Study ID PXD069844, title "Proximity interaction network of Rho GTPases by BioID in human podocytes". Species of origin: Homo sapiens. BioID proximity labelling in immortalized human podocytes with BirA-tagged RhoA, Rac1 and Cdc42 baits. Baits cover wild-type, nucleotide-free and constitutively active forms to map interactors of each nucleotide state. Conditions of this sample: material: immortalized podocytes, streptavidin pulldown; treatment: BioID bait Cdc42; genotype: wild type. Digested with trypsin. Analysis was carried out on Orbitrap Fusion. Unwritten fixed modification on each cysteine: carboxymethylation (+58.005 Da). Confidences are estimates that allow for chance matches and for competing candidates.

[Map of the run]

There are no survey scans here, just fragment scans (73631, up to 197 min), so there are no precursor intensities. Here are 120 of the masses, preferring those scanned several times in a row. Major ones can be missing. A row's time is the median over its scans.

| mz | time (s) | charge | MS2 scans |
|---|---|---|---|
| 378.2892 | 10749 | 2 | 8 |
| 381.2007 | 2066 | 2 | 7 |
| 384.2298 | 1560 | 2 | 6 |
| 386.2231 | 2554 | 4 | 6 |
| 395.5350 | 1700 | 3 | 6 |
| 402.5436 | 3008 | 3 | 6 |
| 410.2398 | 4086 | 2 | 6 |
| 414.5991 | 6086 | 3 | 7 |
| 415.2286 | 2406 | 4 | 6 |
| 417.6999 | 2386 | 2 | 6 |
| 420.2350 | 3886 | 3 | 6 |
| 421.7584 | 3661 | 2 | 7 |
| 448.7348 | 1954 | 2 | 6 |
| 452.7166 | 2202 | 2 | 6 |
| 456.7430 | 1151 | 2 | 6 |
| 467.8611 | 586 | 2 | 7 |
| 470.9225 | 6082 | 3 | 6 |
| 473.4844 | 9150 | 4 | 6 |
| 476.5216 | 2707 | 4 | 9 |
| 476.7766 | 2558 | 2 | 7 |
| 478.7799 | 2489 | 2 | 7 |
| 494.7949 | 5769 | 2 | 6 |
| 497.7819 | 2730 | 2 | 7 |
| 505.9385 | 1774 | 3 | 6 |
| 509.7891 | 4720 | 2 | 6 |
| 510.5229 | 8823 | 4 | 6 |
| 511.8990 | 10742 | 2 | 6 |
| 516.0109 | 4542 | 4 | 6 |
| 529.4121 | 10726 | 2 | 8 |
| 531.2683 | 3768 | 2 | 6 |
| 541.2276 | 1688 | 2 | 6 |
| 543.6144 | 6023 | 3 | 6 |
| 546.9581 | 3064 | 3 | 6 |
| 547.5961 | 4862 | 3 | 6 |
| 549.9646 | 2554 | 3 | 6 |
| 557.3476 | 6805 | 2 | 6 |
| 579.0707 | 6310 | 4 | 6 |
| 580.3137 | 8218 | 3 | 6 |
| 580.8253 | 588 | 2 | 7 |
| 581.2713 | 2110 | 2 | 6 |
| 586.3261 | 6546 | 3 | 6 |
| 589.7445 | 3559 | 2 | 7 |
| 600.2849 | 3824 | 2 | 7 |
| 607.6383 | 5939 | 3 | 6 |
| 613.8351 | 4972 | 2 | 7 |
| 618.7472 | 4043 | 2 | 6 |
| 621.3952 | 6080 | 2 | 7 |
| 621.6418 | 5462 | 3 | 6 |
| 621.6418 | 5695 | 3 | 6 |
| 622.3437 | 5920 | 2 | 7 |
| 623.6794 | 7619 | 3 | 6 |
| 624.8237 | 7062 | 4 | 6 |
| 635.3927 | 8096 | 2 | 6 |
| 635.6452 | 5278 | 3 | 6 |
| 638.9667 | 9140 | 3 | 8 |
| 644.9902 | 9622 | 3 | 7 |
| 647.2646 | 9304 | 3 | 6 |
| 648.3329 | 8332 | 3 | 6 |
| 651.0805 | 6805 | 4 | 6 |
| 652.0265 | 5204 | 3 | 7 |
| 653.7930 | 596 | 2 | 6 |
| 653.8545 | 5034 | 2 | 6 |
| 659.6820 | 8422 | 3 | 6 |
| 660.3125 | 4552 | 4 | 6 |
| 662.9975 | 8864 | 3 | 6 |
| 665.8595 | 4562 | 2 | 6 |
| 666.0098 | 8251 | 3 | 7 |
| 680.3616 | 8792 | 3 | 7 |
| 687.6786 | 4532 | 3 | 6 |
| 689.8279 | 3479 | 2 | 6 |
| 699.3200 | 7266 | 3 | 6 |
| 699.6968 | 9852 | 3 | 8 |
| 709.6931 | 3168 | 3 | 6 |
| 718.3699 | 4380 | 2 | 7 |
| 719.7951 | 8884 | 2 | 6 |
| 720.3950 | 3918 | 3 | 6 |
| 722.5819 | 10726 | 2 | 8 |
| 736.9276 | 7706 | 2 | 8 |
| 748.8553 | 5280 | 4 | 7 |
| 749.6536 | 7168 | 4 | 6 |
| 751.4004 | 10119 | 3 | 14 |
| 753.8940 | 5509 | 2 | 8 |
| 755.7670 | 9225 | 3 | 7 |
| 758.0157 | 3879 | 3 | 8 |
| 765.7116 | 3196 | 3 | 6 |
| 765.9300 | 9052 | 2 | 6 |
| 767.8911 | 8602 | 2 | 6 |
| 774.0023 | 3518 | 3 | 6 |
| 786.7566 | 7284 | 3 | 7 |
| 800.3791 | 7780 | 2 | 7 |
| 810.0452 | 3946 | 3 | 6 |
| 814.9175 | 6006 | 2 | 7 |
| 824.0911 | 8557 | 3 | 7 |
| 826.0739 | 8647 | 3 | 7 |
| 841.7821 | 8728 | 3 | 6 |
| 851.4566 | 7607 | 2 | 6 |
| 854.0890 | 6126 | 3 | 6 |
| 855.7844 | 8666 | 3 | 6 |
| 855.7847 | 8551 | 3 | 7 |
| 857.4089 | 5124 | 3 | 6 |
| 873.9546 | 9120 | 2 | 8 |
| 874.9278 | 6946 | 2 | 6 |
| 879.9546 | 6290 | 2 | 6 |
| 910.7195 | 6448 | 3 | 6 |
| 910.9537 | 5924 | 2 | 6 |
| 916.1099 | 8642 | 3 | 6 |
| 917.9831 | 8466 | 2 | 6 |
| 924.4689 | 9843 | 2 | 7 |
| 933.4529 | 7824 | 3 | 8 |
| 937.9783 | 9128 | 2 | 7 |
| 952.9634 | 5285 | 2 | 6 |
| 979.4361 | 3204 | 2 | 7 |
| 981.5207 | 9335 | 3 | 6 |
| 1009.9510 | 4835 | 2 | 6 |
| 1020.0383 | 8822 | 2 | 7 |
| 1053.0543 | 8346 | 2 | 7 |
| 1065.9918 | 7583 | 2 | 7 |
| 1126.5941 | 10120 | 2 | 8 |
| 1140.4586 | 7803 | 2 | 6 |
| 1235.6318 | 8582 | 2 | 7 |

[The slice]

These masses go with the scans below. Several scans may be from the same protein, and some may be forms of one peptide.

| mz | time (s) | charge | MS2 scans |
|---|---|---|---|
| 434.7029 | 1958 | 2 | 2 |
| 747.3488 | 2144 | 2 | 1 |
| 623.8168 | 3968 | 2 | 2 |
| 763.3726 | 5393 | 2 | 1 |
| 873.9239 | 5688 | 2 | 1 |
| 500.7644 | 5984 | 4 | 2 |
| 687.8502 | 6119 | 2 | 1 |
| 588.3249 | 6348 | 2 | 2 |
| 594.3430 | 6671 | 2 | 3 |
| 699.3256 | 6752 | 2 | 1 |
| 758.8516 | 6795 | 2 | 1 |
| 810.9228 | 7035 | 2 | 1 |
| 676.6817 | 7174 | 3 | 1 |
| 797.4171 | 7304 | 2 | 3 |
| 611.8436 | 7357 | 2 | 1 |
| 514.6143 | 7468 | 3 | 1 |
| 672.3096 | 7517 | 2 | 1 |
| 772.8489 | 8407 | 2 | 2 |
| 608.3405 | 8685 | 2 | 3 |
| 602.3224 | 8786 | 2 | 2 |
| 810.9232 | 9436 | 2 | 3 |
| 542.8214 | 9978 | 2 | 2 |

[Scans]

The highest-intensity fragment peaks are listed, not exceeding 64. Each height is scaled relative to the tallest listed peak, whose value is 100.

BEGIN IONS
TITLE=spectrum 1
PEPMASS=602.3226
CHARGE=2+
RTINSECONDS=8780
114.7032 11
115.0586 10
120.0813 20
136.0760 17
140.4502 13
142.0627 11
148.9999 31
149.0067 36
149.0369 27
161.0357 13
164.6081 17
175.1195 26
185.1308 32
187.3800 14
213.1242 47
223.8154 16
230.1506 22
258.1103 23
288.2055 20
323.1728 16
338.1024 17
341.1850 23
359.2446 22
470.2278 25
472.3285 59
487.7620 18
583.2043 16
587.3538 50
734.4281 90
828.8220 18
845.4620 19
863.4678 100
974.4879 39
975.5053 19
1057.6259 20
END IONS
Shortlist:
- [+27.9949]-ALQEFDLALR [90%]
Fragment assignments: 120.0813 = F immonium, 175.1195 = y1, 185.1308 = a2, 213.1242 = b2, 258.1103 = internal QE, 288.2055 = y2, 323.1728 = b3-H2O, 341.1850 = b3, 359.2446 = y3, 470.2278 = b4, 472.3285 = y4, 487.7620 = y8-NH3 2+, 587.3538 = y5, 734.4281 = y6, 845.4620 = y7-H2O, 863.4678 = y7, 974.4879 = y8-NH3

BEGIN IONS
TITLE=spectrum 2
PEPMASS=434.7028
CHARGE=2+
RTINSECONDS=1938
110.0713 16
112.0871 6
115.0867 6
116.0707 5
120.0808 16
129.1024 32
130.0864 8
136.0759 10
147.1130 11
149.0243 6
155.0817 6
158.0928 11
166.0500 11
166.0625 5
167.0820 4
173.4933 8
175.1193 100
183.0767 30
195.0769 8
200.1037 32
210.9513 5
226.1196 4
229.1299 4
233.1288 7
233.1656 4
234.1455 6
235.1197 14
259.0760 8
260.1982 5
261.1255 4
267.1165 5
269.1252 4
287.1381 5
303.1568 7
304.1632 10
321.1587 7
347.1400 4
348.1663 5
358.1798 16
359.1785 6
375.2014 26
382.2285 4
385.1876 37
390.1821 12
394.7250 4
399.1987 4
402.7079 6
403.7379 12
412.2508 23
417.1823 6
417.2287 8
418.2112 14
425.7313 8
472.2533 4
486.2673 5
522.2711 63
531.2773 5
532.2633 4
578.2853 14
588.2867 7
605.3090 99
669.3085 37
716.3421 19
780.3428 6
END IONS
Shortlist:
- AQM[+15.9949]FAER [99%]
Fragment assignments: 112.0871 = R-NH3 immonium, 120.0808 = F immonium, 158.0928 = y1-NH3, 175.1193 = y1, 183.0767 = b2-NH3, 200.1037 = b2, 287.1381 = y2-NH3, 304.1632 = y2, 347.1400 = b3, 375.2014 = y3, 390.1821 = y6-H2O 2+, 402.7079 = precursor-CH4SO 2+, 522.2711 = y4, 605.3090 = y5-CH4SO, 669.3085 = y5, 780.3428 = y6-NH3

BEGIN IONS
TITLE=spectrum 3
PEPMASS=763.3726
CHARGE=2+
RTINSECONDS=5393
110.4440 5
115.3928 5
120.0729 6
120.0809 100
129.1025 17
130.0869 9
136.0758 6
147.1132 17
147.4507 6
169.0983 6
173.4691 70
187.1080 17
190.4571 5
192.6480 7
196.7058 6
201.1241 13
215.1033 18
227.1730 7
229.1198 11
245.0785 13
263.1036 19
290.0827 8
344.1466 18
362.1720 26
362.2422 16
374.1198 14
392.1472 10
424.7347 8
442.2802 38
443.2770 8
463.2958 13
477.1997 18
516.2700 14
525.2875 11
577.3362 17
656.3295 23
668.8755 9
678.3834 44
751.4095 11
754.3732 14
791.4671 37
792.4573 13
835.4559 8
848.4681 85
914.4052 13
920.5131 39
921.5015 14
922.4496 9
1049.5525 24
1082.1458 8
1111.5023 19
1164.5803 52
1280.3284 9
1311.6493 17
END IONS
Shortlist:
- [+27.9949]-SVFDEELTNTSKK [70%]
- S[+27.9949]VFDEELTNTSKK [15%]
The fragments leave the site open.
Fragment assignments for the first candidate: 120.0809 = F immonium, 129.1025 = y1-H2O, 130.0869 = y1-NH3, 147.1132 = y1, 187.1080 = a2, 215.1033 = b2, 245.0785 = internal DE, 263.1036 = internal FD, 362.1720 = b3, 362.2422 = y3, 374.1198 = internal DEE, 392.1472 = internal FDE, 463.2958 = y4, 477.1997 = b4, 516.2700 = y9-H2O 2+, 525.2875 = y9 2+, 577.3362 = y5, 656.3295 = y11 2+, 678.3834 = y6, 754.3732 = precursor-H2O 2+, 791.4671 = y7, 920.5131 = y8, 1049.5525 = y9, 1164.5803 = y10, 1311.6493 = y11

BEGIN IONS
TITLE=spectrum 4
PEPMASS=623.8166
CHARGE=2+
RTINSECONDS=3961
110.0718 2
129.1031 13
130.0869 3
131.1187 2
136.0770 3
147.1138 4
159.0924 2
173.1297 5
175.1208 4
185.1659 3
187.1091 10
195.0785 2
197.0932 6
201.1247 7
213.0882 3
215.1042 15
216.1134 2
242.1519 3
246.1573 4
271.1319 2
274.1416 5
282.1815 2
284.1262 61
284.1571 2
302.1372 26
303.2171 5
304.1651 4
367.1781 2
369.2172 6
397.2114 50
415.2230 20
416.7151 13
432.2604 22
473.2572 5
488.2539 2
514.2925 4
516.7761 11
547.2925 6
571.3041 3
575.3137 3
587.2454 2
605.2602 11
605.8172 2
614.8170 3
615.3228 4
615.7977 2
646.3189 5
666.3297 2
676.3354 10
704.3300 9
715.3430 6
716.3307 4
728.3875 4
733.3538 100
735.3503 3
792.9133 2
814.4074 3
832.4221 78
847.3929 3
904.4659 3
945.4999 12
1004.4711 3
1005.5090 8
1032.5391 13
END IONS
Shortlist:
- [+27.9949]-SVSLVGEDERK [85%]
Fragment assignments: 129.1031 = y1-H2O, 130.0869 = y1-NH3, 147.1138 = y1, 173.1297 = internal SL-CO, 187.1091 = a2, 197.0932 = b2-H2O, 201.1247 = internal SL, 215.1042 = b2, 274.1416 = a3, 284.1262 = b3-H2O, 302.1372 = b3, 303.2171 = y2, 367.1781 = y6 2+, 397.2114 = b4-H2O, 415.2230 = b4, 416.7151 = y7 2+, 432.2604 = y3, 473.2572 = y8 2+, 514.2925 = b5, 516.7761 = y9 2+, 547.2925 = y4, 614.8170 = precursor-H2O 2+, 615.3228 = precursor-H2O 2+ iso1, 676.3354 = y5, 715.3430 = y6-H2O, 716.3307 = y6-NH3, 733.3538 = y6, 814.4074 = y7-H2O, 832.4221 = y7, 945.4999 = y8, 1032.5391 = y9

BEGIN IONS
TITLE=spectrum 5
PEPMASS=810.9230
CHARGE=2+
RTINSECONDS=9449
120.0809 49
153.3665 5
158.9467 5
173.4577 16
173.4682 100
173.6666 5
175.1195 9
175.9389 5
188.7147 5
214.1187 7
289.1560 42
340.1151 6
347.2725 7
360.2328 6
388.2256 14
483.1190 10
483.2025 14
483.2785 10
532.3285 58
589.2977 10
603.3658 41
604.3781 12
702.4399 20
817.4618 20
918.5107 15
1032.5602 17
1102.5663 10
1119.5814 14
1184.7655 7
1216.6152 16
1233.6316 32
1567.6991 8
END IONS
Shortlist:
- [+27.9949]-IFVNSNTDVAPFLR [85%]
Fragment assignments: 120.0809 = F immonium, 175.1195 = y1, 214.1187 = internal VN, 289.1560 = b2, 360.2328 = a3, 388.2256 = b3, 532.3285 = y4, 589.2977 = b5, 603.3658 = y5, 702.4399 = y6, 817.4618 = y7, 918.5107 = y8, 1032.5602 = y9, 1102.5663 = y10-NH3, 1119.5814 = y10, 1216.6152 = y11-NH3, 1233.6316 = y11

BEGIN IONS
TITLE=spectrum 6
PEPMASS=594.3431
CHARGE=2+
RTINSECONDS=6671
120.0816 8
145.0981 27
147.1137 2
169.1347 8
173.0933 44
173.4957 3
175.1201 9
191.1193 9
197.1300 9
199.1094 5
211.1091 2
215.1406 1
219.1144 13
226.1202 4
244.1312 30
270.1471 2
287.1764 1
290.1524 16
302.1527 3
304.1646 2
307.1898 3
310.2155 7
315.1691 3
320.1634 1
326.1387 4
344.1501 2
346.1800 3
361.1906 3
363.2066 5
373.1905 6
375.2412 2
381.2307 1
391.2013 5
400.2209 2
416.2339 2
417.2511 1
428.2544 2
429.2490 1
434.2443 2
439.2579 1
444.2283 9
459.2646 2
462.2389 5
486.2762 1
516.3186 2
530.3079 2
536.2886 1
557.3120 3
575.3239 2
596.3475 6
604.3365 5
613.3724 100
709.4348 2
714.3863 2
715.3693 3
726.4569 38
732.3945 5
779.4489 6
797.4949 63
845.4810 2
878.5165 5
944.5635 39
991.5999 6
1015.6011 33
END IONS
Shortlist:
- TAAFALPVLER [99%]
Fragment assignments: 120.0816 = F immonium, 145.0981 = a2, 169.1347 = internal PV-CO, 173.0933 = b2, 175.1201 = y1, 191.1193 = internal AF-CO, 197.1300 = internal PV, 219.1144 = internal AF, 226.1202 = b3-H2O, 244.1312 = b3, 290.1524 = internal AAF, 304.1646 = y2, 307.1898 = y5 2+, 310.2155 = internal LPV, 361.1906 = internal AAFA, 363.2066 = a4, 373.1905 = b4-H2O, 391.2013 = b4, 400.2209 = y3-NH3, 417.2511 = y3, 434.2443 = a5, 439.2579 = internal PVLE, 444.2283 = b5-H2O, 462.2389 = b5, 516.3186 = y4, 557.3120 = b6-H2O, 575.3239 = b6, 596.3475 = y5-NH3, 613.3724 = y5, 709.4348 = y6-NH3, 726.4569 = y6, 797.4949 = y7, 944.5635 = y8, 1015.6011 = y9

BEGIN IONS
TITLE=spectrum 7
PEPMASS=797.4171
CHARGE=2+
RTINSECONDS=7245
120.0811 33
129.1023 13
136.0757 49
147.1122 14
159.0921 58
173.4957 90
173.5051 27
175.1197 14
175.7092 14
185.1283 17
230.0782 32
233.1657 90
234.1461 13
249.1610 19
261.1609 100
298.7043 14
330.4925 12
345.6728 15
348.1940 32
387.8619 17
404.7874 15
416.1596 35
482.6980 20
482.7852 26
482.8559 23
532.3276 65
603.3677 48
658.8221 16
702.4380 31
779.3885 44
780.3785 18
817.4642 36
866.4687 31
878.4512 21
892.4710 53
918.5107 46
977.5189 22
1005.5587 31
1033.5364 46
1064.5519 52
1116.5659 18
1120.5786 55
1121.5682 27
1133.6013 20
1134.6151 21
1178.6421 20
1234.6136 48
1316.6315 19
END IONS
Against scan 5, this peptide measures about 27.01 Da lighter. The peaks in common include scan 5's y1, y4, y5, y6, y7 and y8.
Shortlist:
- IFVNSN[+0.9840]TDVAPFLR [99%]
Fragment assignments: 120.0811 = F immonium, 175.1197 = y1, 233.1657 = a2, 261.1609 = b2, 532.3276 = y4, 603.3677 = y5, 658.8221 = y12-NH3 2+, 702.4380 = y6, 817.4642 = y7, 918.5107 = y8, 1033.5364 = y9, 1120.5786 = y10, 1234.6136 = y11

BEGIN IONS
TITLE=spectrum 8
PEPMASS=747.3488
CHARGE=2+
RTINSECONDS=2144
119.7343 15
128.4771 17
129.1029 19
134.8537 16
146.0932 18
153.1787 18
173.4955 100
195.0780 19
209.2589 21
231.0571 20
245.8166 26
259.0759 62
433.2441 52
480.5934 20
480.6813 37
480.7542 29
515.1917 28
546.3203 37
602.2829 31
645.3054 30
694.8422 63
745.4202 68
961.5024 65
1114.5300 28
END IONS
Shortlist:
- EM[+15.9949]QQSEAQINTAK [90%]
Fragment assignments: 129.1029 = y1-H2O, 259.0759 = b2-H2O, 433.2441 = y4, 515.1917 = b4-H2O, 546.3203 = y5, 745.4202 = y7, 961.5024 = y9

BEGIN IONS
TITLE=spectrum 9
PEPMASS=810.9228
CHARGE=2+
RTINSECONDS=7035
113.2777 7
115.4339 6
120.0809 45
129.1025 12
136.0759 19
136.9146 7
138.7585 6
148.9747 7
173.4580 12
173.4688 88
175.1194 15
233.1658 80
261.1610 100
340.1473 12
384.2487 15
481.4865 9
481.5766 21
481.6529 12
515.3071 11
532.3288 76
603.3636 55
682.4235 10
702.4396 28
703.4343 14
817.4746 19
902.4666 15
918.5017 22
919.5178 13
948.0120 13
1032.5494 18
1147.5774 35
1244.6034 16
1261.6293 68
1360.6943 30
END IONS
The same precursor as scan 5, but 40 min earlier. A modification may sit on another residue here, which would move the fragments between the two sites. The peaks in common include scan 5's y1, y4, y5, y6, y8 and y9.
Shortlist:
- IFVNS[+27.9949]NTDVAPFLR [90%]
Fragment assignments: 120.0809 = F immonium, 175.1194 = y1, 233.1658 = a2, 261.1610 = b2, 515.3071 = y4-NH3, 532.3288 = y4, 603.3636 = y5, 702.4396 = y6, 918.5017 = y8, 1032.5494 = y9, 1147.5774 = y10, 1244.6034 = y11-NH3, 1261.6293 = y11, 1360.6943 = y12

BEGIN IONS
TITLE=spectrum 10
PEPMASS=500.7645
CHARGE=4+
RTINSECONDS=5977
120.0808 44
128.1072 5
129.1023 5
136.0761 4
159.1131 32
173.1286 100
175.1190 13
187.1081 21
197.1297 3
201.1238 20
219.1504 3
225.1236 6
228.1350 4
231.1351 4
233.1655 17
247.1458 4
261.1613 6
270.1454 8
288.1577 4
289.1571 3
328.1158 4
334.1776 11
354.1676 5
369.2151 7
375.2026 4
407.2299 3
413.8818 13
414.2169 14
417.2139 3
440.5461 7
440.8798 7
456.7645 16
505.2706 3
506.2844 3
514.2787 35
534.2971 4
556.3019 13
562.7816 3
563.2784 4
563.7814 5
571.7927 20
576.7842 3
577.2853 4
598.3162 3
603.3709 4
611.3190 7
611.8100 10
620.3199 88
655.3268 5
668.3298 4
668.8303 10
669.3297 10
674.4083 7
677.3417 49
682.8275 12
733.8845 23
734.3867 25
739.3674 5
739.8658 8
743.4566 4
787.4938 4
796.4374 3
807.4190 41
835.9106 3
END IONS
Shortlist:
- SISVFINPDDVTRPHFR [99%]
Fragment assignments: 120.0808 = F immonium, 159.1131 = internal SV-CO, 173.1286 = a2, 175.1190 = y1, 187.1081 = internal SV, 201.1238 = b2, 219.1504 = internal VF-CO, 228.1350 = internal IN, 233.1655 = internal FI-CO, 247.1458 = internal VF, 261.1613 = internal FI, 270.1454 = b3-H2O, 288.1577 = b3, 328.1158 = internal PDD, 334.1776 = internal SVF, 369.2151 = b4-H2O, 375.2026 = internal FIN, 407.2299 = y6 2+, 413.8818 = y10 3+, 414.2169 = y10 3+ iso1, 456.7645 = y7 2+, 505.2706 = y8-H2O 2+, 514.2787 = y8 2+, 534.2971 = b5, 556.3019 = y4, 562.7816 = y9-H2O 2+, 563.2784 = y9-NH3 2+, 563.7814 = y9-NH3 2+ iso1, 571.7927 = y9 2+, 611.3190 = y10-H2O 2+, 611.8100 = y10-NH3 2+, 620.3199 = y10 2+, 668.3298 = y11-H2O 2+, 668.8303 = y11-NH3 2+, 669.3297 = y11-NH3 2+ iso1, 677.3417 = y11 2+, 733.8845 = y12 2+, 734.3867 = y12 2+ iso1, 807.4190 = y13 2+

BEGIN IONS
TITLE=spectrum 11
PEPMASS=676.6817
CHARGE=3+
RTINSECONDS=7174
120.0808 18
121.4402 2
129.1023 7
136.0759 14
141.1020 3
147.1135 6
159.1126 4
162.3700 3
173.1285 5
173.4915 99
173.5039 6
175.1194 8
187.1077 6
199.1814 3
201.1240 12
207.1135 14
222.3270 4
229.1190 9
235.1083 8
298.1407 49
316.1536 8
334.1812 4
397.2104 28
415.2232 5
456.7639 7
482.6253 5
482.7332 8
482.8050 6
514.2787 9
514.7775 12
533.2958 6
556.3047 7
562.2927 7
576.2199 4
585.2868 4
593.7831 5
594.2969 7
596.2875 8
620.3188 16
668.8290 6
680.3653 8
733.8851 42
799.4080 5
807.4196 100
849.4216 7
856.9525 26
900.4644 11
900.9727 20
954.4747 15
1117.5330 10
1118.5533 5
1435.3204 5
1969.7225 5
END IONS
Against scan 10, this peptide measures about 27.99 Da heavier. The peaks in common include that scan's y1, y4, y7 2+, y8 2+, y10 2+, y12 2+ and y13 2+. Shifted by that mass: that scan's b2 to 229.1190, b3 to 316.1536, b5 to 562.2927.
Shortlist:
- [+27.9949]-SISVFINPDDVTRPHFR [80%]
- S[+27.9949]ISVFINPDDVTRPHFR [10%]
The fragments leave the site open.
Fragment assignments for the first candidate: 120.0808 = F immonium, 159.1126 = internal SV-CO, 175.1194 = y1, 187.1077 = internal SV, 201.1240 = a2, 229.1190 = b2, 298.1407 = b3-H2O, 316.1536 = b3, 334.1812 = internal SVF, 397.2104 = b4-H2O, 415.2232 = b4, 456.7639 = y7 2+, 514.2787 = y8 2+, 556.3047 = y4, 562.2927 = b5, 620.3188 = y10 2+, 668.8290 = y11-NH3 2+, 733.8851 = y12 2+, 807.4196 = y13 2+, 856.9525 = y14 2+, 900.4644 = y15 2+, 900.9727 = y15 2+ iso1

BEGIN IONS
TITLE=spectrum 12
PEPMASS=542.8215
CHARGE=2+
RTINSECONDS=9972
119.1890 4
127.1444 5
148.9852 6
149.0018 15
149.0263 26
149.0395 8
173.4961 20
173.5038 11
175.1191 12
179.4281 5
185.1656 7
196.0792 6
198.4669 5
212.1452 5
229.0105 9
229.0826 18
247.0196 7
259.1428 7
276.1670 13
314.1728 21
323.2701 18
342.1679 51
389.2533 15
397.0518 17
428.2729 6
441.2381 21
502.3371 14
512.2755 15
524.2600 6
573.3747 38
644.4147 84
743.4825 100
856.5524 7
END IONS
Shortlist:
- [+27.9949]-EAIVAALLTR [90%]
Fragment assignments: 175.1191 = y1, 229.0826 = b2, 259.1428 = y2-NH3, 276.1670 = y2, 314.1728 = a3, 342.1679 = b3, 389.2533 = y3, 441.2381 = b4, 502.3371 = y4, 512.2755 = b5, 573.3747 = y5, 644.4147 = y6, 743.4825 = y7

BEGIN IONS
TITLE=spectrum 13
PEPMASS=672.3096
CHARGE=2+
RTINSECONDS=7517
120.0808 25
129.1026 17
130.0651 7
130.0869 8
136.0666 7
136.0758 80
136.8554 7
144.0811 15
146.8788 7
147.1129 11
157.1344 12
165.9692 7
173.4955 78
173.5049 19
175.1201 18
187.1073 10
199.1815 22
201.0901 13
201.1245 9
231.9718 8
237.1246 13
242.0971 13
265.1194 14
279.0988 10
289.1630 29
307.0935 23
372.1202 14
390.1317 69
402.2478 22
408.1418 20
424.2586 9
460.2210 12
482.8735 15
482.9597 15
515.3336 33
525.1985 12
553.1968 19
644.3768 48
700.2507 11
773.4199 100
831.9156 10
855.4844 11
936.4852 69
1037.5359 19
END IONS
Shortlist:
- [+27.9949]-DYTYEELLNR [90%]
Fragment assignments: 136.0758 = Y immonium, 175.1201 = y1, 237.1246 = internal YT-CO, 265.1194 = internal YT, 279.0988 = a2, 289.1630 = y2, 307.0935 = b2, 390.1317 = b3-H2O, 402.2478 = y3, 408.1418 = b3, 515.3336 = y4, 553.1968 = b4-H2O, 644.3768 = y5, 700.2507 = b5, 773.4199 = y6, 936.4852 = y7, 1037.5359 = y8

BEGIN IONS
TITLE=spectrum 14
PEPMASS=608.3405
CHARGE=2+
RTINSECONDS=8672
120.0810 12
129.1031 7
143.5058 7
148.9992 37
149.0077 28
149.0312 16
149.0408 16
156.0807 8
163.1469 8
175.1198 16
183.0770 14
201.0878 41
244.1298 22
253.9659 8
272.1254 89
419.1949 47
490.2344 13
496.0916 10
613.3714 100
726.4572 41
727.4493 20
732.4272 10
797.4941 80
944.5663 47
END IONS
Relative to scan 6, the neutral mass is about 27.99 Da heavier. The peaks in common include that scan's y1, y5, y6, y7 and y8. Shifted by that mass: that scan's b2 to 201.0878, b3 to 272.1254, b4 to 419.1949, b5 to 490.2344.
Shortlist:
- [+27.9949]-TAAFALPVLER [90%]
Fragment assignments: 120.0810 = F immonium, 175.1198 = y1, 183.0770 = b2-H2O, 201.0878 = b2, 244.1298 = a3, 272.1254 = b3, 419.1949 = b4, 490.2344 = b5, 613.3714 = y5, 726.4572 = y6, 797.4941 = y7, 944.5663 = y8

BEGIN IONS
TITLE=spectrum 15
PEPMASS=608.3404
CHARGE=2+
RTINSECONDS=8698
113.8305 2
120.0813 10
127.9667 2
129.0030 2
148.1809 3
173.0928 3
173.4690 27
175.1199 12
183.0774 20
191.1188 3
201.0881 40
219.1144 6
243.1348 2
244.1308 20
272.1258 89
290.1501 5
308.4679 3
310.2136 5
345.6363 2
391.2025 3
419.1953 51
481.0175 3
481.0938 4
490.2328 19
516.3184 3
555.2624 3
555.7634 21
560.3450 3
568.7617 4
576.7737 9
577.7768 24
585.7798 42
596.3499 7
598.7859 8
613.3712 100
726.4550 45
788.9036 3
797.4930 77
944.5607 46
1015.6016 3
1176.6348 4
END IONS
The same precursor as scan 14 and at about the same time. Recurring here: that scan's b3, b4, b5, y1, y5, y6, y7 and y8.
Shortlist:
- [+27.9949]-TAAFALPVLER [90%]
Fragment assignments: 120.0813 = F immonium, 173.0928 = a2, 175.1199 = y1, 183.0774 = b2-H2O, 191.1188 = internal AF-CO, 201.0881 = b2, 219.1144 = internal AF, 243.1348 = internal LE, 244.1308 = a3, 272.1258 = b3, 290.1501 = internal AAF, 310.2136 = internal LPV, 391.2025 = a4, 419.1953 = b4, 490.2328 = b5, 516.3184 = y4, 596.3499 = y5-NH3, 613.3712 = y5, 726.4550 = y6, 797.4930 = y7, 944.5607 = y8, 1015.6016 = y9

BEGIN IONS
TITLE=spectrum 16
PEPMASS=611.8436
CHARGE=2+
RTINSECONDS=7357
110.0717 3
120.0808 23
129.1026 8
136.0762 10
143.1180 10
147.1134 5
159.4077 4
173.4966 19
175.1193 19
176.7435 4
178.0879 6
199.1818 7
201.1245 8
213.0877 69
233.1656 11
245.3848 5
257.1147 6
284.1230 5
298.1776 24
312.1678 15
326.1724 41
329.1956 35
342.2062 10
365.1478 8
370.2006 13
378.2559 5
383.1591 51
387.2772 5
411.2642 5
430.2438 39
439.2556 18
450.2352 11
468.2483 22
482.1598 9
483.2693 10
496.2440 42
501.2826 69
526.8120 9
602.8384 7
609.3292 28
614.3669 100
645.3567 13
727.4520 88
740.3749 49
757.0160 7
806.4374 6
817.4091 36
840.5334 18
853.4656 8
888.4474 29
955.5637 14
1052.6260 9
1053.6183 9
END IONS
Shortlist:
- [+27.9949]-AAPDILIATPGR [90%]
Fragment assignments: 175.1193 = y1, 213.0877 = internal PD, 312.1678 = y3-NH3, 326.1724 = internal PDI, 329.1956 = y3, 342.2062 = internal DIL, 365.1478 = b4-H2O, 383.1591 = b4, 430.2438 = y4, 439.2556 = internal PDIL, 468.2483 = a5, 483.2693 = y5-H2O, 496.2440 = b5, 501.2826 = y5, 526.8120 = y10 2+, 602.8384 = precursor-H2O 2+, 609.3292 = b6, 614.3669 = y6, 727.4520 = y7, 840.5334 = y8, 955.5637 = y9, 1052.6260 = y10

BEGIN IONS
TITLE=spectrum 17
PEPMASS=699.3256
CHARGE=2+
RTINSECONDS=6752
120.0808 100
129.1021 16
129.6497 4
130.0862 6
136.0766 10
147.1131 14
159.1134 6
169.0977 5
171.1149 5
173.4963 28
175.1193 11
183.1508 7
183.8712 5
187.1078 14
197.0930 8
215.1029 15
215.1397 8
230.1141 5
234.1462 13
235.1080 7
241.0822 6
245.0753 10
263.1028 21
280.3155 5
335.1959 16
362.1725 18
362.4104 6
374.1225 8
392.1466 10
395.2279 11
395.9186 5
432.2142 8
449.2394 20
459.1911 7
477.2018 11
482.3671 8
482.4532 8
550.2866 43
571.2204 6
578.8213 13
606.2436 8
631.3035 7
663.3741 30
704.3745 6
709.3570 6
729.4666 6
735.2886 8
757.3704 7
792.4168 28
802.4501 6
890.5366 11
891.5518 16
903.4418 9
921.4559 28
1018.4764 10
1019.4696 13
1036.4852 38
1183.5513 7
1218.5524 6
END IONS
Shortlist:
- [+27.9949]-SVFDEELTNTSK [85%]
Fragment assignments: 120.0808 = F immonium, 129.1021 = y1-H2O, 130.0862 = y1-NH3, 147.1131 = y1, 187.1078 = a2, 197.0930 = b2-H2O, 215.1029 = b2, 215.1397 = internal LT, 234.1462 = y2, 235.1080 = internal FD-CO, 263.1028 = internal FD, 335.1959 = y3, 362.1725 = b3, 374.1225 = internal DEE, 392.1466 = internal FDE, 432.2142 = y4-NH3, 449.2394 = y4, 459.1911 = b4-H2O, 477.2018 = b4, 550.2866 = y5, 606.2436 = b5, 663.3741 = y6, 735.2886 = b6, 792.4168 = y7, 903.4418 = y8-H2O, 921.4559 = y8, 1018.4764 = y9-H2O, 1019.4696 = y9-NH3, 1036.4852 = y9, 1183.5513 = y10

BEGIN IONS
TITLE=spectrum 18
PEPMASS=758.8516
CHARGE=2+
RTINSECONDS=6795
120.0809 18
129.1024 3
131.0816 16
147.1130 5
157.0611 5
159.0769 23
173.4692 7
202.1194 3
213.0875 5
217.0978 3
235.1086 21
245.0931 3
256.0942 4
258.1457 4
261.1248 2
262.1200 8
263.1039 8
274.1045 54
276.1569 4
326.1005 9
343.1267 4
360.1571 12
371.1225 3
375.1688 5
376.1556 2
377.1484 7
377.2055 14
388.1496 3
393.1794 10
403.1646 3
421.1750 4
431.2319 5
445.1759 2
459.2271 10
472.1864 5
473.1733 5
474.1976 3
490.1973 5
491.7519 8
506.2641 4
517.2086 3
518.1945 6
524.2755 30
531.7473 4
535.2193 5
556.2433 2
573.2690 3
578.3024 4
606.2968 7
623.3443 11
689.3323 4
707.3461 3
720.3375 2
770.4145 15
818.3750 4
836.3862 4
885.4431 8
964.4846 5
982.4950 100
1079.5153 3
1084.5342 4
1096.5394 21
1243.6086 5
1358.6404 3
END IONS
Shortlist:
- SADFNPDFVFTEK [99%]
Fragment assignments: 120.0809 = F immonium, 129.1024 = y1-H2O, 131.0816 = a2, 147.1130 = y1, 159.0769 = b2, 213.0875 = internal PD, 235.1086 = internal DF-CO, 256.0942 = b3-H2O, 258.1457 = y2-H2O, 262.1200 = internal FN, 263.1039 = internal DF, 274.1045 = b3, 276.1569 = y2, 360.1571 = internal PDF, 377.1484 = internal DFN, 377.2055 = y3, 393.1794 = a4, 403.1646 = b4-H2O, 421.1750 = b4, 459.2271 = internal PDFV, 491.7519 = y8 2+, 506.2641 = y4-H2O, 517.2086 = b5-H2O, 518.1945 = b5-NH3, 524.2755 = y4, 535.2193 = b5, 606.2968 = internal PDFVF, 623.3443 = y5, 707.3461 = internal PDFVFT, 770.4145 = y6, 885.4431 = y7, 964.4846 = y8-H2O, 982.4950 = y8, 1079.5153 = y9-NH3, 1096.5394 = y9, 1243.6086 = y10, 1358.6404 = y11

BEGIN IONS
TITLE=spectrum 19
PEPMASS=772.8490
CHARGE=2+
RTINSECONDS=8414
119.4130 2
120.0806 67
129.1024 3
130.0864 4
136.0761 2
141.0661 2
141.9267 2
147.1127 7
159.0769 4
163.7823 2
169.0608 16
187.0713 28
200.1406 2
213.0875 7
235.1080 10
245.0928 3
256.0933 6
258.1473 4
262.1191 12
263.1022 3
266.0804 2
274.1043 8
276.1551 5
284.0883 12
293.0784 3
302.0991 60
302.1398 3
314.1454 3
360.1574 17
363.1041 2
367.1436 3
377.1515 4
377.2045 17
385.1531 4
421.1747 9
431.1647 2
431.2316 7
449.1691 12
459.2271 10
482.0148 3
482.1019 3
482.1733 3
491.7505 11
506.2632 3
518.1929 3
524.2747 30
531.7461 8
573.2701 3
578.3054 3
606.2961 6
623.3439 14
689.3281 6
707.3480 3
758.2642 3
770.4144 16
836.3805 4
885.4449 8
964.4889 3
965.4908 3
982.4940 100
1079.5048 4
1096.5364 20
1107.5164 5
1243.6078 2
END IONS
Compared with scan 18, this peptide measures about 27.99 Da heavier. Shared peaks include that scan's y4, y5, y6, y7, y8, y8 2+, y9 and y10. Shifted by that mass: scan 18's b2 to 187.0713, b3 to 302.0991, b4 to 449.1691.
Shortlist:
- [+27.9949]-SADFNPDFVFTEK [85%]
Fragment assignments: 120.0806 = F immonium, 129.1024 = y1-H2O, 130.0864 = y1-NH3, 147.1127 = y1, 159.0769 = a2, 169.0608 = b2-H2O, 187.0713 = b2, 213.0875 = internal PD, 235.1080 = internal DF-CO, 258.1473 = y2-H2O, 262.1191 = internal FN, 263.1022 = internal DF, 274.1043 = a3, 276.1551 = y2, 284.0883 = b3-H2O, 302.0991 = b3, 360.1574 = internal PDF, 377.2045 = y3, 421.1747 = a4, 449.1691 = b4, 459.2271 = internal PDFV, 491.7505 = y8 2+, 506.2632 = y4-H2O, 524.2747 = y4, 606.2961 = internal PDFVF, 623.3439 = y5, 707.3480 = internal PDFVFT, 758.2642 = b7-NH3, 770.4144 = y6, 885.4449 = y7, 964.4889 = y8-H2O, 965.4908 = y8-H2O iso1, 982.4940 = y8, 1079.5048 = y9-NH3, 1096.5364 = y9, 1243.6078 = y10

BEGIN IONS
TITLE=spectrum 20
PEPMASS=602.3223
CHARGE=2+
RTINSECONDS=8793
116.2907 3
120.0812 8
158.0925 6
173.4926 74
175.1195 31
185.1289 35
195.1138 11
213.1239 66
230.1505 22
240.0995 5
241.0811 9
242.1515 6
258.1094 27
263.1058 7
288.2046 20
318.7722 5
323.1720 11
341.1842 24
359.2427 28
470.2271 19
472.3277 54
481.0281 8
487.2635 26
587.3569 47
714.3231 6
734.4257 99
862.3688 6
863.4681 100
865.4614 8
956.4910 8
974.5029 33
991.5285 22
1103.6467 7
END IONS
Same precursor as scan 1 and at about the same time. The peaks in common include that scan's b4, y1, y2, y3, y4, y5, y6 and y7.
Shortlist:
- [+27.9949]-ALQEFDLALR [85%]
Fragment assignments: 120.0812 = F immonium, 158.0925 = y1-NH3, 175.1195 = y1, 185.1289 = a2, 195.1138 = b2-H2O, 213.1239 = b2, 240.0995 = internal QE-H2O, 242.1515 = internal LQ, 258.1094 = internal QE, 263.1058 = internal FD, 288.2046 = y2, 323.1720 = b3-H2O, 341.1842 = b3, 359.2427 = y3, 470.2271 = b4, 472.3277 = y4, 487.2635 = y8-H2O 2+, 587.3569 = y5, 734.4257 = y6, 863.4681 = y7, 974.5029 = y8-NH3, 991.5285 = y8

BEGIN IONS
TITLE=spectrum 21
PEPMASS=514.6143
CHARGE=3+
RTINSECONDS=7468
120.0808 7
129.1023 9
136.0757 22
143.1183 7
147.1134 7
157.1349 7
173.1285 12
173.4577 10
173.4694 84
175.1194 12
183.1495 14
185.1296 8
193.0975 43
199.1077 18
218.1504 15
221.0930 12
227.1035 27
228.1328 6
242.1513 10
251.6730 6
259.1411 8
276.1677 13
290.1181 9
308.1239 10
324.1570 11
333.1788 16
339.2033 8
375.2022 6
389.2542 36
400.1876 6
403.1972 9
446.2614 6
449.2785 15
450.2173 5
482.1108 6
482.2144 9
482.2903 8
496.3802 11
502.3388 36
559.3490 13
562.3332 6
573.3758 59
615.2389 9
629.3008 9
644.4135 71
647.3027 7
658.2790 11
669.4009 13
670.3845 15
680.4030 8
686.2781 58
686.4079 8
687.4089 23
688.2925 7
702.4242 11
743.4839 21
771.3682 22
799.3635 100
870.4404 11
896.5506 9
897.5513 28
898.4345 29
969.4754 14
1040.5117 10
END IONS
Relative to scan 12, this peptide measures about 457.19 Da heavier. Recurring here: scan 12's y1, y2, y3, y4, y5, y6 and y7. Moved by the same mass: scan 12's b2 to 686.2781 (b6 here), b3 to 799.3635 (b7 here), b4 to 898.4345 (b8 here), b5 to 969.4754 (b9 here).
Shortlist:
- [+27.9949]-EGDREAIVAALLTR [50%]
Fragment assignments: 157.1349 = internal AI-CO, 175.1194 = y1, 185.1296 = internal AI, 242.1513 = internal VAA, 251.6730 = y4 2+, 259.1411 = y2-NH3, 276.1677 = y2, 308.1239 = b5 2+, 389.2542 = y3, 400.1876 = b7 2+, 502.3388 = y4, 573.3758 = y5, 615.2389 = b5, 644.4135 = y6, 686.2781 = b6, 743.4839 = y7, 771.3682 = a7, 799.3635 = b7, 870.4404 = a8, 898.4345 = b8, 969.4754 = b9, 1040.5117 = b10

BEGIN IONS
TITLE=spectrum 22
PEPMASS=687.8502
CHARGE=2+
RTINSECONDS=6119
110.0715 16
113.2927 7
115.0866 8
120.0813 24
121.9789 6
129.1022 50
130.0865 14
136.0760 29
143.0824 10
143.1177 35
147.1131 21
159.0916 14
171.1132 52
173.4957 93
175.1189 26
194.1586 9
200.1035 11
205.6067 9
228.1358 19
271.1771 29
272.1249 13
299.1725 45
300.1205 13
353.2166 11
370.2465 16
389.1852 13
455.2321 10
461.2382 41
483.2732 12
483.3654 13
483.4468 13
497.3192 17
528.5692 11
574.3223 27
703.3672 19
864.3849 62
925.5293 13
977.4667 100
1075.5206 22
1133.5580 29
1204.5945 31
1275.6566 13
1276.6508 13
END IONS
Shortlist:
- VAAGVLCELAQDK [99%]
Fragment assignments: 115.0866 = internal AA-CO, 129.1022 = y1-H2O, 130.0865 = y1-NH3, 143.0824 = internal AA, 143.1177 = a2, 147.1131 = y1, 171.1132 = b2, 200.1035 = internal AQ, 228.1358 = internal AGV, 271.1771 = a4, 299.1725 = b4, 461.2382 = y4, 574.3223 = y5, 703.3672 = y6, 864.3849 = y7, 977.4667 = y8, 1133.5580 = y10, 1204.5945 = y11

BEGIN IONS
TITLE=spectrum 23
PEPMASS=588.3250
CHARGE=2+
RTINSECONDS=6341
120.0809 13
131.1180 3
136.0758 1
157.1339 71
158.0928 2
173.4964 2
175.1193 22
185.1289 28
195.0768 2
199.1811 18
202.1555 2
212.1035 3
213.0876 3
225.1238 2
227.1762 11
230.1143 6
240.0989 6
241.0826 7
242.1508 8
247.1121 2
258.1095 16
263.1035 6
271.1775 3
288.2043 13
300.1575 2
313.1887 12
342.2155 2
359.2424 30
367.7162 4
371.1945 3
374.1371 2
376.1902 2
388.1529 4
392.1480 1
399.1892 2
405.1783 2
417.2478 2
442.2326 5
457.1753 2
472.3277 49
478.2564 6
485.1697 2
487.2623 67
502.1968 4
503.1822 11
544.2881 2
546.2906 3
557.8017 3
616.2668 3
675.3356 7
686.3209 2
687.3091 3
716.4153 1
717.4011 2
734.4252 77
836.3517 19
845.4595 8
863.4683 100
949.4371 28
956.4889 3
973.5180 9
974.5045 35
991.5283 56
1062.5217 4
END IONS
Relative to scan 20, this peptide measures about 27.99 Da lighter. The peaks in common include scan 20's y1, y2, y3, y4, y6, y7 and y8. Moved by the same mass: scan 20's b2 to 185.1289, b3 to 313.1887, b4 to 442.2326.
Shortlist:
- ALQEFDLALR [99%]
Fragment assignments: 120.0809 = F immonium, 157.1339 = a2, 158.0928 = y1-NH3, 175.1193 = y1, 185.1289 = b2, 230.1143 = internal QE-CO, 240.0989 = internal QE-H2O, 242.1508 = internal LQ, 258.1095 = internal QE, 263.1035 = internal FD, 271.1775 = y2-NH3, 288.2043 = y2, 300.1575 = internal DLA, 313.1887 = b3, 342.2155 = y3-NH3, 359.2424 = y3, 367.7162 = y6 2+, 371.1945 = internal LQE, 374.1371 = internal EFD-H2O, 376.1902 = internal FDL, 392.1480 = internal EFD, 405.1783 = internal QEF, 442.2326 = b4, 472.3277 = y4, 487.2623 = y8-H2O 2+, 686.3209 = b6-H2O, 687.3091 = b6-NH3, 716.4153 = y6-H2O, 717.4011 = y6-NH3, 734.4252 = y6, 845.4595 = y7-H2O, 863.4683 = y7, 973.5180 = y8-H2O, 974.5045 = y8-NH3, 991.5283 = y8

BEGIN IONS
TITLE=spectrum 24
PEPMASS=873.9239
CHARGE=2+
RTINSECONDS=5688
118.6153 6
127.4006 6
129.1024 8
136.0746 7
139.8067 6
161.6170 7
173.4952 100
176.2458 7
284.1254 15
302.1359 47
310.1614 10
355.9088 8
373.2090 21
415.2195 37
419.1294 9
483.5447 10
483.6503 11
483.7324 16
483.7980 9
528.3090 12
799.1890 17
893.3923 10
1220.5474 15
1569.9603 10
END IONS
Shortlist:
- [+27.9949]-SSVLIAQQTDTSDPEK [40%]
Fragment assignments: 129.1024 = y1-H2O, 284.1254 = b3-H2O, 302.1359 = b3, 373.2090 = y3, 415.2195 = b4, 528.3090 = b5

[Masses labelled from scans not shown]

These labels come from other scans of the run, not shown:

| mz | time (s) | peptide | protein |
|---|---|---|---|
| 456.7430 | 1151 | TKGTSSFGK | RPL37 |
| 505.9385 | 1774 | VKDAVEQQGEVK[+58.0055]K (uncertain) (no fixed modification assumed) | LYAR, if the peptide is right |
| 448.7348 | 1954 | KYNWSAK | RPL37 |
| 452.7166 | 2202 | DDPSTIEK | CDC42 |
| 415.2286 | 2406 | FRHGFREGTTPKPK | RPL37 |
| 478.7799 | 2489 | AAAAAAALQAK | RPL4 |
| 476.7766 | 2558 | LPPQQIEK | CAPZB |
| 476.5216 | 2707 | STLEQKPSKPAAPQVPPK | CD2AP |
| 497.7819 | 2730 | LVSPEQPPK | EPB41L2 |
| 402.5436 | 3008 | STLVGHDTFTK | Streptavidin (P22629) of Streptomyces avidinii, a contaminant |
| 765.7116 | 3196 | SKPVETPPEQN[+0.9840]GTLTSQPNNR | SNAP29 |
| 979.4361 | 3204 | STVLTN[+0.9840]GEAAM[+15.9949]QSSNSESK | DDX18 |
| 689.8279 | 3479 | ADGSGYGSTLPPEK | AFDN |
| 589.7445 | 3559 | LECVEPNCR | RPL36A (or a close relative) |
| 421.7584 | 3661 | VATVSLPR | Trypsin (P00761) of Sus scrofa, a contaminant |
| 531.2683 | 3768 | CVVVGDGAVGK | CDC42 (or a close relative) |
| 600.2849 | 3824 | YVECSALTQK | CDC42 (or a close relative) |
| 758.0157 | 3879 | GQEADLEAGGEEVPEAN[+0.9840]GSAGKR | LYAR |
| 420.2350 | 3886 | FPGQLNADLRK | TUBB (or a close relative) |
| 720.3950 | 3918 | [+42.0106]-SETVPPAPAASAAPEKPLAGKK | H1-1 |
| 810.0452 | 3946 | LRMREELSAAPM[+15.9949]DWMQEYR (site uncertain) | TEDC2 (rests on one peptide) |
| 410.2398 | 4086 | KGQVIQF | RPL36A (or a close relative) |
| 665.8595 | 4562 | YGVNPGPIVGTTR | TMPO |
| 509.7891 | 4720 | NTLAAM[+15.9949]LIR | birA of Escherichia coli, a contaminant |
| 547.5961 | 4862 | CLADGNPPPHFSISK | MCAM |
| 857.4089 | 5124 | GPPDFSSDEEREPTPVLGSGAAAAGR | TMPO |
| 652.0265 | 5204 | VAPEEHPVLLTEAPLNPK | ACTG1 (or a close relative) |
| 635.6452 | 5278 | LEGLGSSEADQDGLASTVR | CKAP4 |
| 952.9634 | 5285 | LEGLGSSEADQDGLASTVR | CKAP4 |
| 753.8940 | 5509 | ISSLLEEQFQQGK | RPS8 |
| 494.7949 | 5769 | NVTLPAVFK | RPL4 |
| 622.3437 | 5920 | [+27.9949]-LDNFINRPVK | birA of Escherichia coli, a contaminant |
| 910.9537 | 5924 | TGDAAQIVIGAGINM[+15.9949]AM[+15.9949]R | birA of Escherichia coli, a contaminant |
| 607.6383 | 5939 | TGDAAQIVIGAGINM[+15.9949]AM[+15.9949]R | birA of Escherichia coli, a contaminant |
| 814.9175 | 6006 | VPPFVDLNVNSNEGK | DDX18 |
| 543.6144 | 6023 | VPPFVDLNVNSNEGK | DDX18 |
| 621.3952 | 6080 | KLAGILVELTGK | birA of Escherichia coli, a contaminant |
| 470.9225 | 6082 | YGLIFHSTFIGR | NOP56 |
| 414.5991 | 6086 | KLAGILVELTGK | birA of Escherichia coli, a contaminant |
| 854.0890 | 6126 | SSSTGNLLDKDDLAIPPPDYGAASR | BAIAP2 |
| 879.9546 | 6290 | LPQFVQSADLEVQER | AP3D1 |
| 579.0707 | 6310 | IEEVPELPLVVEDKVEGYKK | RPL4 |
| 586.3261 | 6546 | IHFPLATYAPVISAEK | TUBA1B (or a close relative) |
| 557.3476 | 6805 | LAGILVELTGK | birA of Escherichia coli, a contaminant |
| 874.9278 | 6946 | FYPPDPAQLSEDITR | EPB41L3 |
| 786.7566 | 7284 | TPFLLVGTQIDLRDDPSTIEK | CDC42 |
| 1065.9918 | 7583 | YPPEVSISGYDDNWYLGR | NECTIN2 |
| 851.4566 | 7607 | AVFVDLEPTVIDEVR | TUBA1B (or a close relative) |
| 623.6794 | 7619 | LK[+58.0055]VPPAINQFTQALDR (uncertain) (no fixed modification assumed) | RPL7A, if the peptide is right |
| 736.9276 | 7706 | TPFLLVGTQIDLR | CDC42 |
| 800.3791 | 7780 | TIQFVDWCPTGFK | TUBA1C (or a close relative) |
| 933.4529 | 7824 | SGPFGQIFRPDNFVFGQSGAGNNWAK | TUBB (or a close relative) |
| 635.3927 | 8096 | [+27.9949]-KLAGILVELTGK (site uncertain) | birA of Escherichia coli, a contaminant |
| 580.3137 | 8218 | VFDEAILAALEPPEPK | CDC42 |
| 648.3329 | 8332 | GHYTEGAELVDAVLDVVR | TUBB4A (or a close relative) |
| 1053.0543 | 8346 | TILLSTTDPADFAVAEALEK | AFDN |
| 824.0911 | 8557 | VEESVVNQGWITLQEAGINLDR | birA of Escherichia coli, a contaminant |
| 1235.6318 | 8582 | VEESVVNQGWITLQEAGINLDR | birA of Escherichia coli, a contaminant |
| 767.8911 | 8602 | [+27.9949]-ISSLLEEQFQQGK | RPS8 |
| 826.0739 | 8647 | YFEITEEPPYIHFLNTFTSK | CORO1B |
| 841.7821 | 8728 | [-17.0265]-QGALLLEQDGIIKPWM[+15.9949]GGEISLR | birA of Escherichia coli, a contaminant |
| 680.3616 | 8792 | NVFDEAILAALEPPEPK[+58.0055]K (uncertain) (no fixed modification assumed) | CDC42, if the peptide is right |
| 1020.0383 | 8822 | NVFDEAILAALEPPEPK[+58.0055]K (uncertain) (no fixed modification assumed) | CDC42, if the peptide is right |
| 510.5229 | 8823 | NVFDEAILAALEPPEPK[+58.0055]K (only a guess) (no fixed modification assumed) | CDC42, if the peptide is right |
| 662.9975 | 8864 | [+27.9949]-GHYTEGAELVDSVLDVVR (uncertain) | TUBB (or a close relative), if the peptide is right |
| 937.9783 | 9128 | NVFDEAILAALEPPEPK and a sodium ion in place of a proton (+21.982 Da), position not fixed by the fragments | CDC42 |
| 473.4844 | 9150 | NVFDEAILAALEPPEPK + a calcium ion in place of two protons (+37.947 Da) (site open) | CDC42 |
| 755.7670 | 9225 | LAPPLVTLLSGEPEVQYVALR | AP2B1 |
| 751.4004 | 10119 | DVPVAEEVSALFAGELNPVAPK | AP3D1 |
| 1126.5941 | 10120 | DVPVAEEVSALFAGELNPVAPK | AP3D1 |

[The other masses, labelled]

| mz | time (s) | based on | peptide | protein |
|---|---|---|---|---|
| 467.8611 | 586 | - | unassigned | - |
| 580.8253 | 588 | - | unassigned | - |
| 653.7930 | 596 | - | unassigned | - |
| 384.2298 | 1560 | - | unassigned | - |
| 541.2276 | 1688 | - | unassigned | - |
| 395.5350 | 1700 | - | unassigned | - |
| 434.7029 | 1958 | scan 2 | AQM[+15.9949]FAER | DDX27 |
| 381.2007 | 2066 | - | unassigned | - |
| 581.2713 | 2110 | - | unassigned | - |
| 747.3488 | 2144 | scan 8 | EM[+15.9949]QQSEAQINTAK | DDX27 |
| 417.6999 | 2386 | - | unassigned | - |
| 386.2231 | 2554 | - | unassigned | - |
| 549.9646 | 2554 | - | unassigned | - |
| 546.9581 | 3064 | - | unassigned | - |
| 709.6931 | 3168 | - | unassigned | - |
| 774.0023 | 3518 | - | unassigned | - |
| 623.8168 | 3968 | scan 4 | [+27.9949]-SVSLVGEDERK | DDX27 |
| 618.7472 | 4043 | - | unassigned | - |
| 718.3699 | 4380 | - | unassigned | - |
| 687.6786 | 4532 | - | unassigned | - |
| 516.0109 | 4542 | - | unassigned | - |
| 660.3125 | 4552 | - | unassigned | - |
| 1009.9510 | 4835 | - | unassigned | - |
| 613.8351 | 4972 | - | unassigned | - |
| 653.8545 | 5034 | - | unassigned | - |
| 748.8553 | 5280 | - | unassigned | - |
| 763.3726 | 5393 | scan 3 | [+27.9949]-SVFDEELTNTSKK (site uncertain) | DDX27 |
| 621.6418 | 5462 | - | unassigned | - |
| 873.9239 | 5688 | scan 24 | [+27.9949]-SSVLIAQQTDTSDPEK (only a guess) | RANGAP1, if the peptide is right |
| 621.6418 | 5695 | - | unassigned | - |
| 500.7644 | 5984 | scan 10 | SISVFINPDDVTRPHFR | MB21D2 |
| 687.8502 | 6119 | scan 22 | VAAGVLCELAQDK | JUP (or a close relative) |
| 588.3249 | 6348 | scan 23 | ALQEFDLALR | DDX27 |
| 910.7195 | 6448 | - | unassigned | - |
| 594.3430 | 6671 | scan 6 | TAAFALPVLER | DDX27 |
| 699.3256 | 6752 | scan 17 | [+27.9949]-SVFDEELTNTSK | DDX27 |
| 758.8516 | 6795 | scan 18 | SADFNPDFVFTEK | DDX27 |
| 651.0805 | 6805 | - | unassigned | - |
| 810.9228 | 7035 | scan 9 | IFVNS[+27.9949]NTDVAPFLR | DDX27 |
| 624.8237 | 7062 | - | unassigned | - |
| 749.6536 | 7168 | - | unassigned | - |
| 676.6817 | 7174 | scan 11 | [+27.9949]-SISVFINPDDVTRPHFR (site uncertain) | MB21D2 |
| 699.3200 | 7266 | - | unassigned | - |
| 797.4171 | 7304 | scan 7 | IFVNSN[+0.9840]TDVAPFLR | DDX27 |
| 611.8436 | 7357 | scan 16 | [+27.9949]-AAPDILIATPGR | DDX27 |
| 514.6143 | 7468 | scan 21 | [+27.9949]-EGDREAIVAALLTR (uncertain) | DDX27, if the peptide is right |
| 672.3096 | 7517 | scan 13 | [+27.9949]-DYTYEELLNR | EIF2S2 |
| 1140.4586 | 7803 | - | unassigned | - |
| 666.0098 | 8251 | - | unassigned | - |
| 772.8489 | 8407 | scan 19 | [+27.9949]-SADFNPDFVFTEK | DDX27 |
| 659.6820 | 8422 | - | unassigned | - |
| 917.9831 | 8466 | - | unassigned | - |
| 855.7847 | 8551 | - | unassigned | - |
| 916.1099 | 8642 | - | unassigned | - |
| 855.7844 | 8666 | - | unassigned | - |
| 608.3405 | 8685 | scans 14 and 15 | [+27.9949]-TAAFALPVLER | DDX27 |
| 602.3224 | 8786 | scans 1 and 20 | [+27.9949]-ALQEFDLALR | DDX27 |
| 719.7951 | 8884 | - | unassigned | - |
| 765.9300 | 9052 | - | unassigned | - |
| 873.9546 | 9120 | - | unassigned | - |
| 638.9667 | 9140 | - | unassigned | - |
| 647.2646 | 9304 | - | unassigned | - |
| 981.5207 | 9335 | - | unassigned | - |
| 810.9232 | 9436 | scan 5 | [+27.9949]-IFVNSNTDVAPFLR | DDX27 |
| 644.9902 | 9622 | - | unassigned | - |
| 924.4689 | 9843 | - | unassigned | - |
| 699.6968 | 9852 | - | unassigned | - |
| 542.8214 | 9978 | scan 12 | [+27.9949]-EAIVAALLTR | DDX27 |
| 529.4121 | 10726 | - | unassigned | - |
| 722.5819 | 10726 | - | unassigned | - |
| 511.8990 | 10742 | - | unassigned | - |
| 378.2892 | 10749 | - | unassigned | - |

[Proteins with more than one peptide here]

- Scans 1, 2, 3, 4, 5, 6, 7, 8, 9, 12, 14, 15, 16, 17, 18, 19, 20 and 23: 11 peptides of Probable ATP-dependent RNA helicase DDX27 (DDX27, Q96GQ7). These scans cover residues 48-60, 238-248, 307-318, 392-405, 420-429, 532-542, 591-603, 636-645, 676-682 and 715-727 of its 765 residues. Scan 21 may belong here too.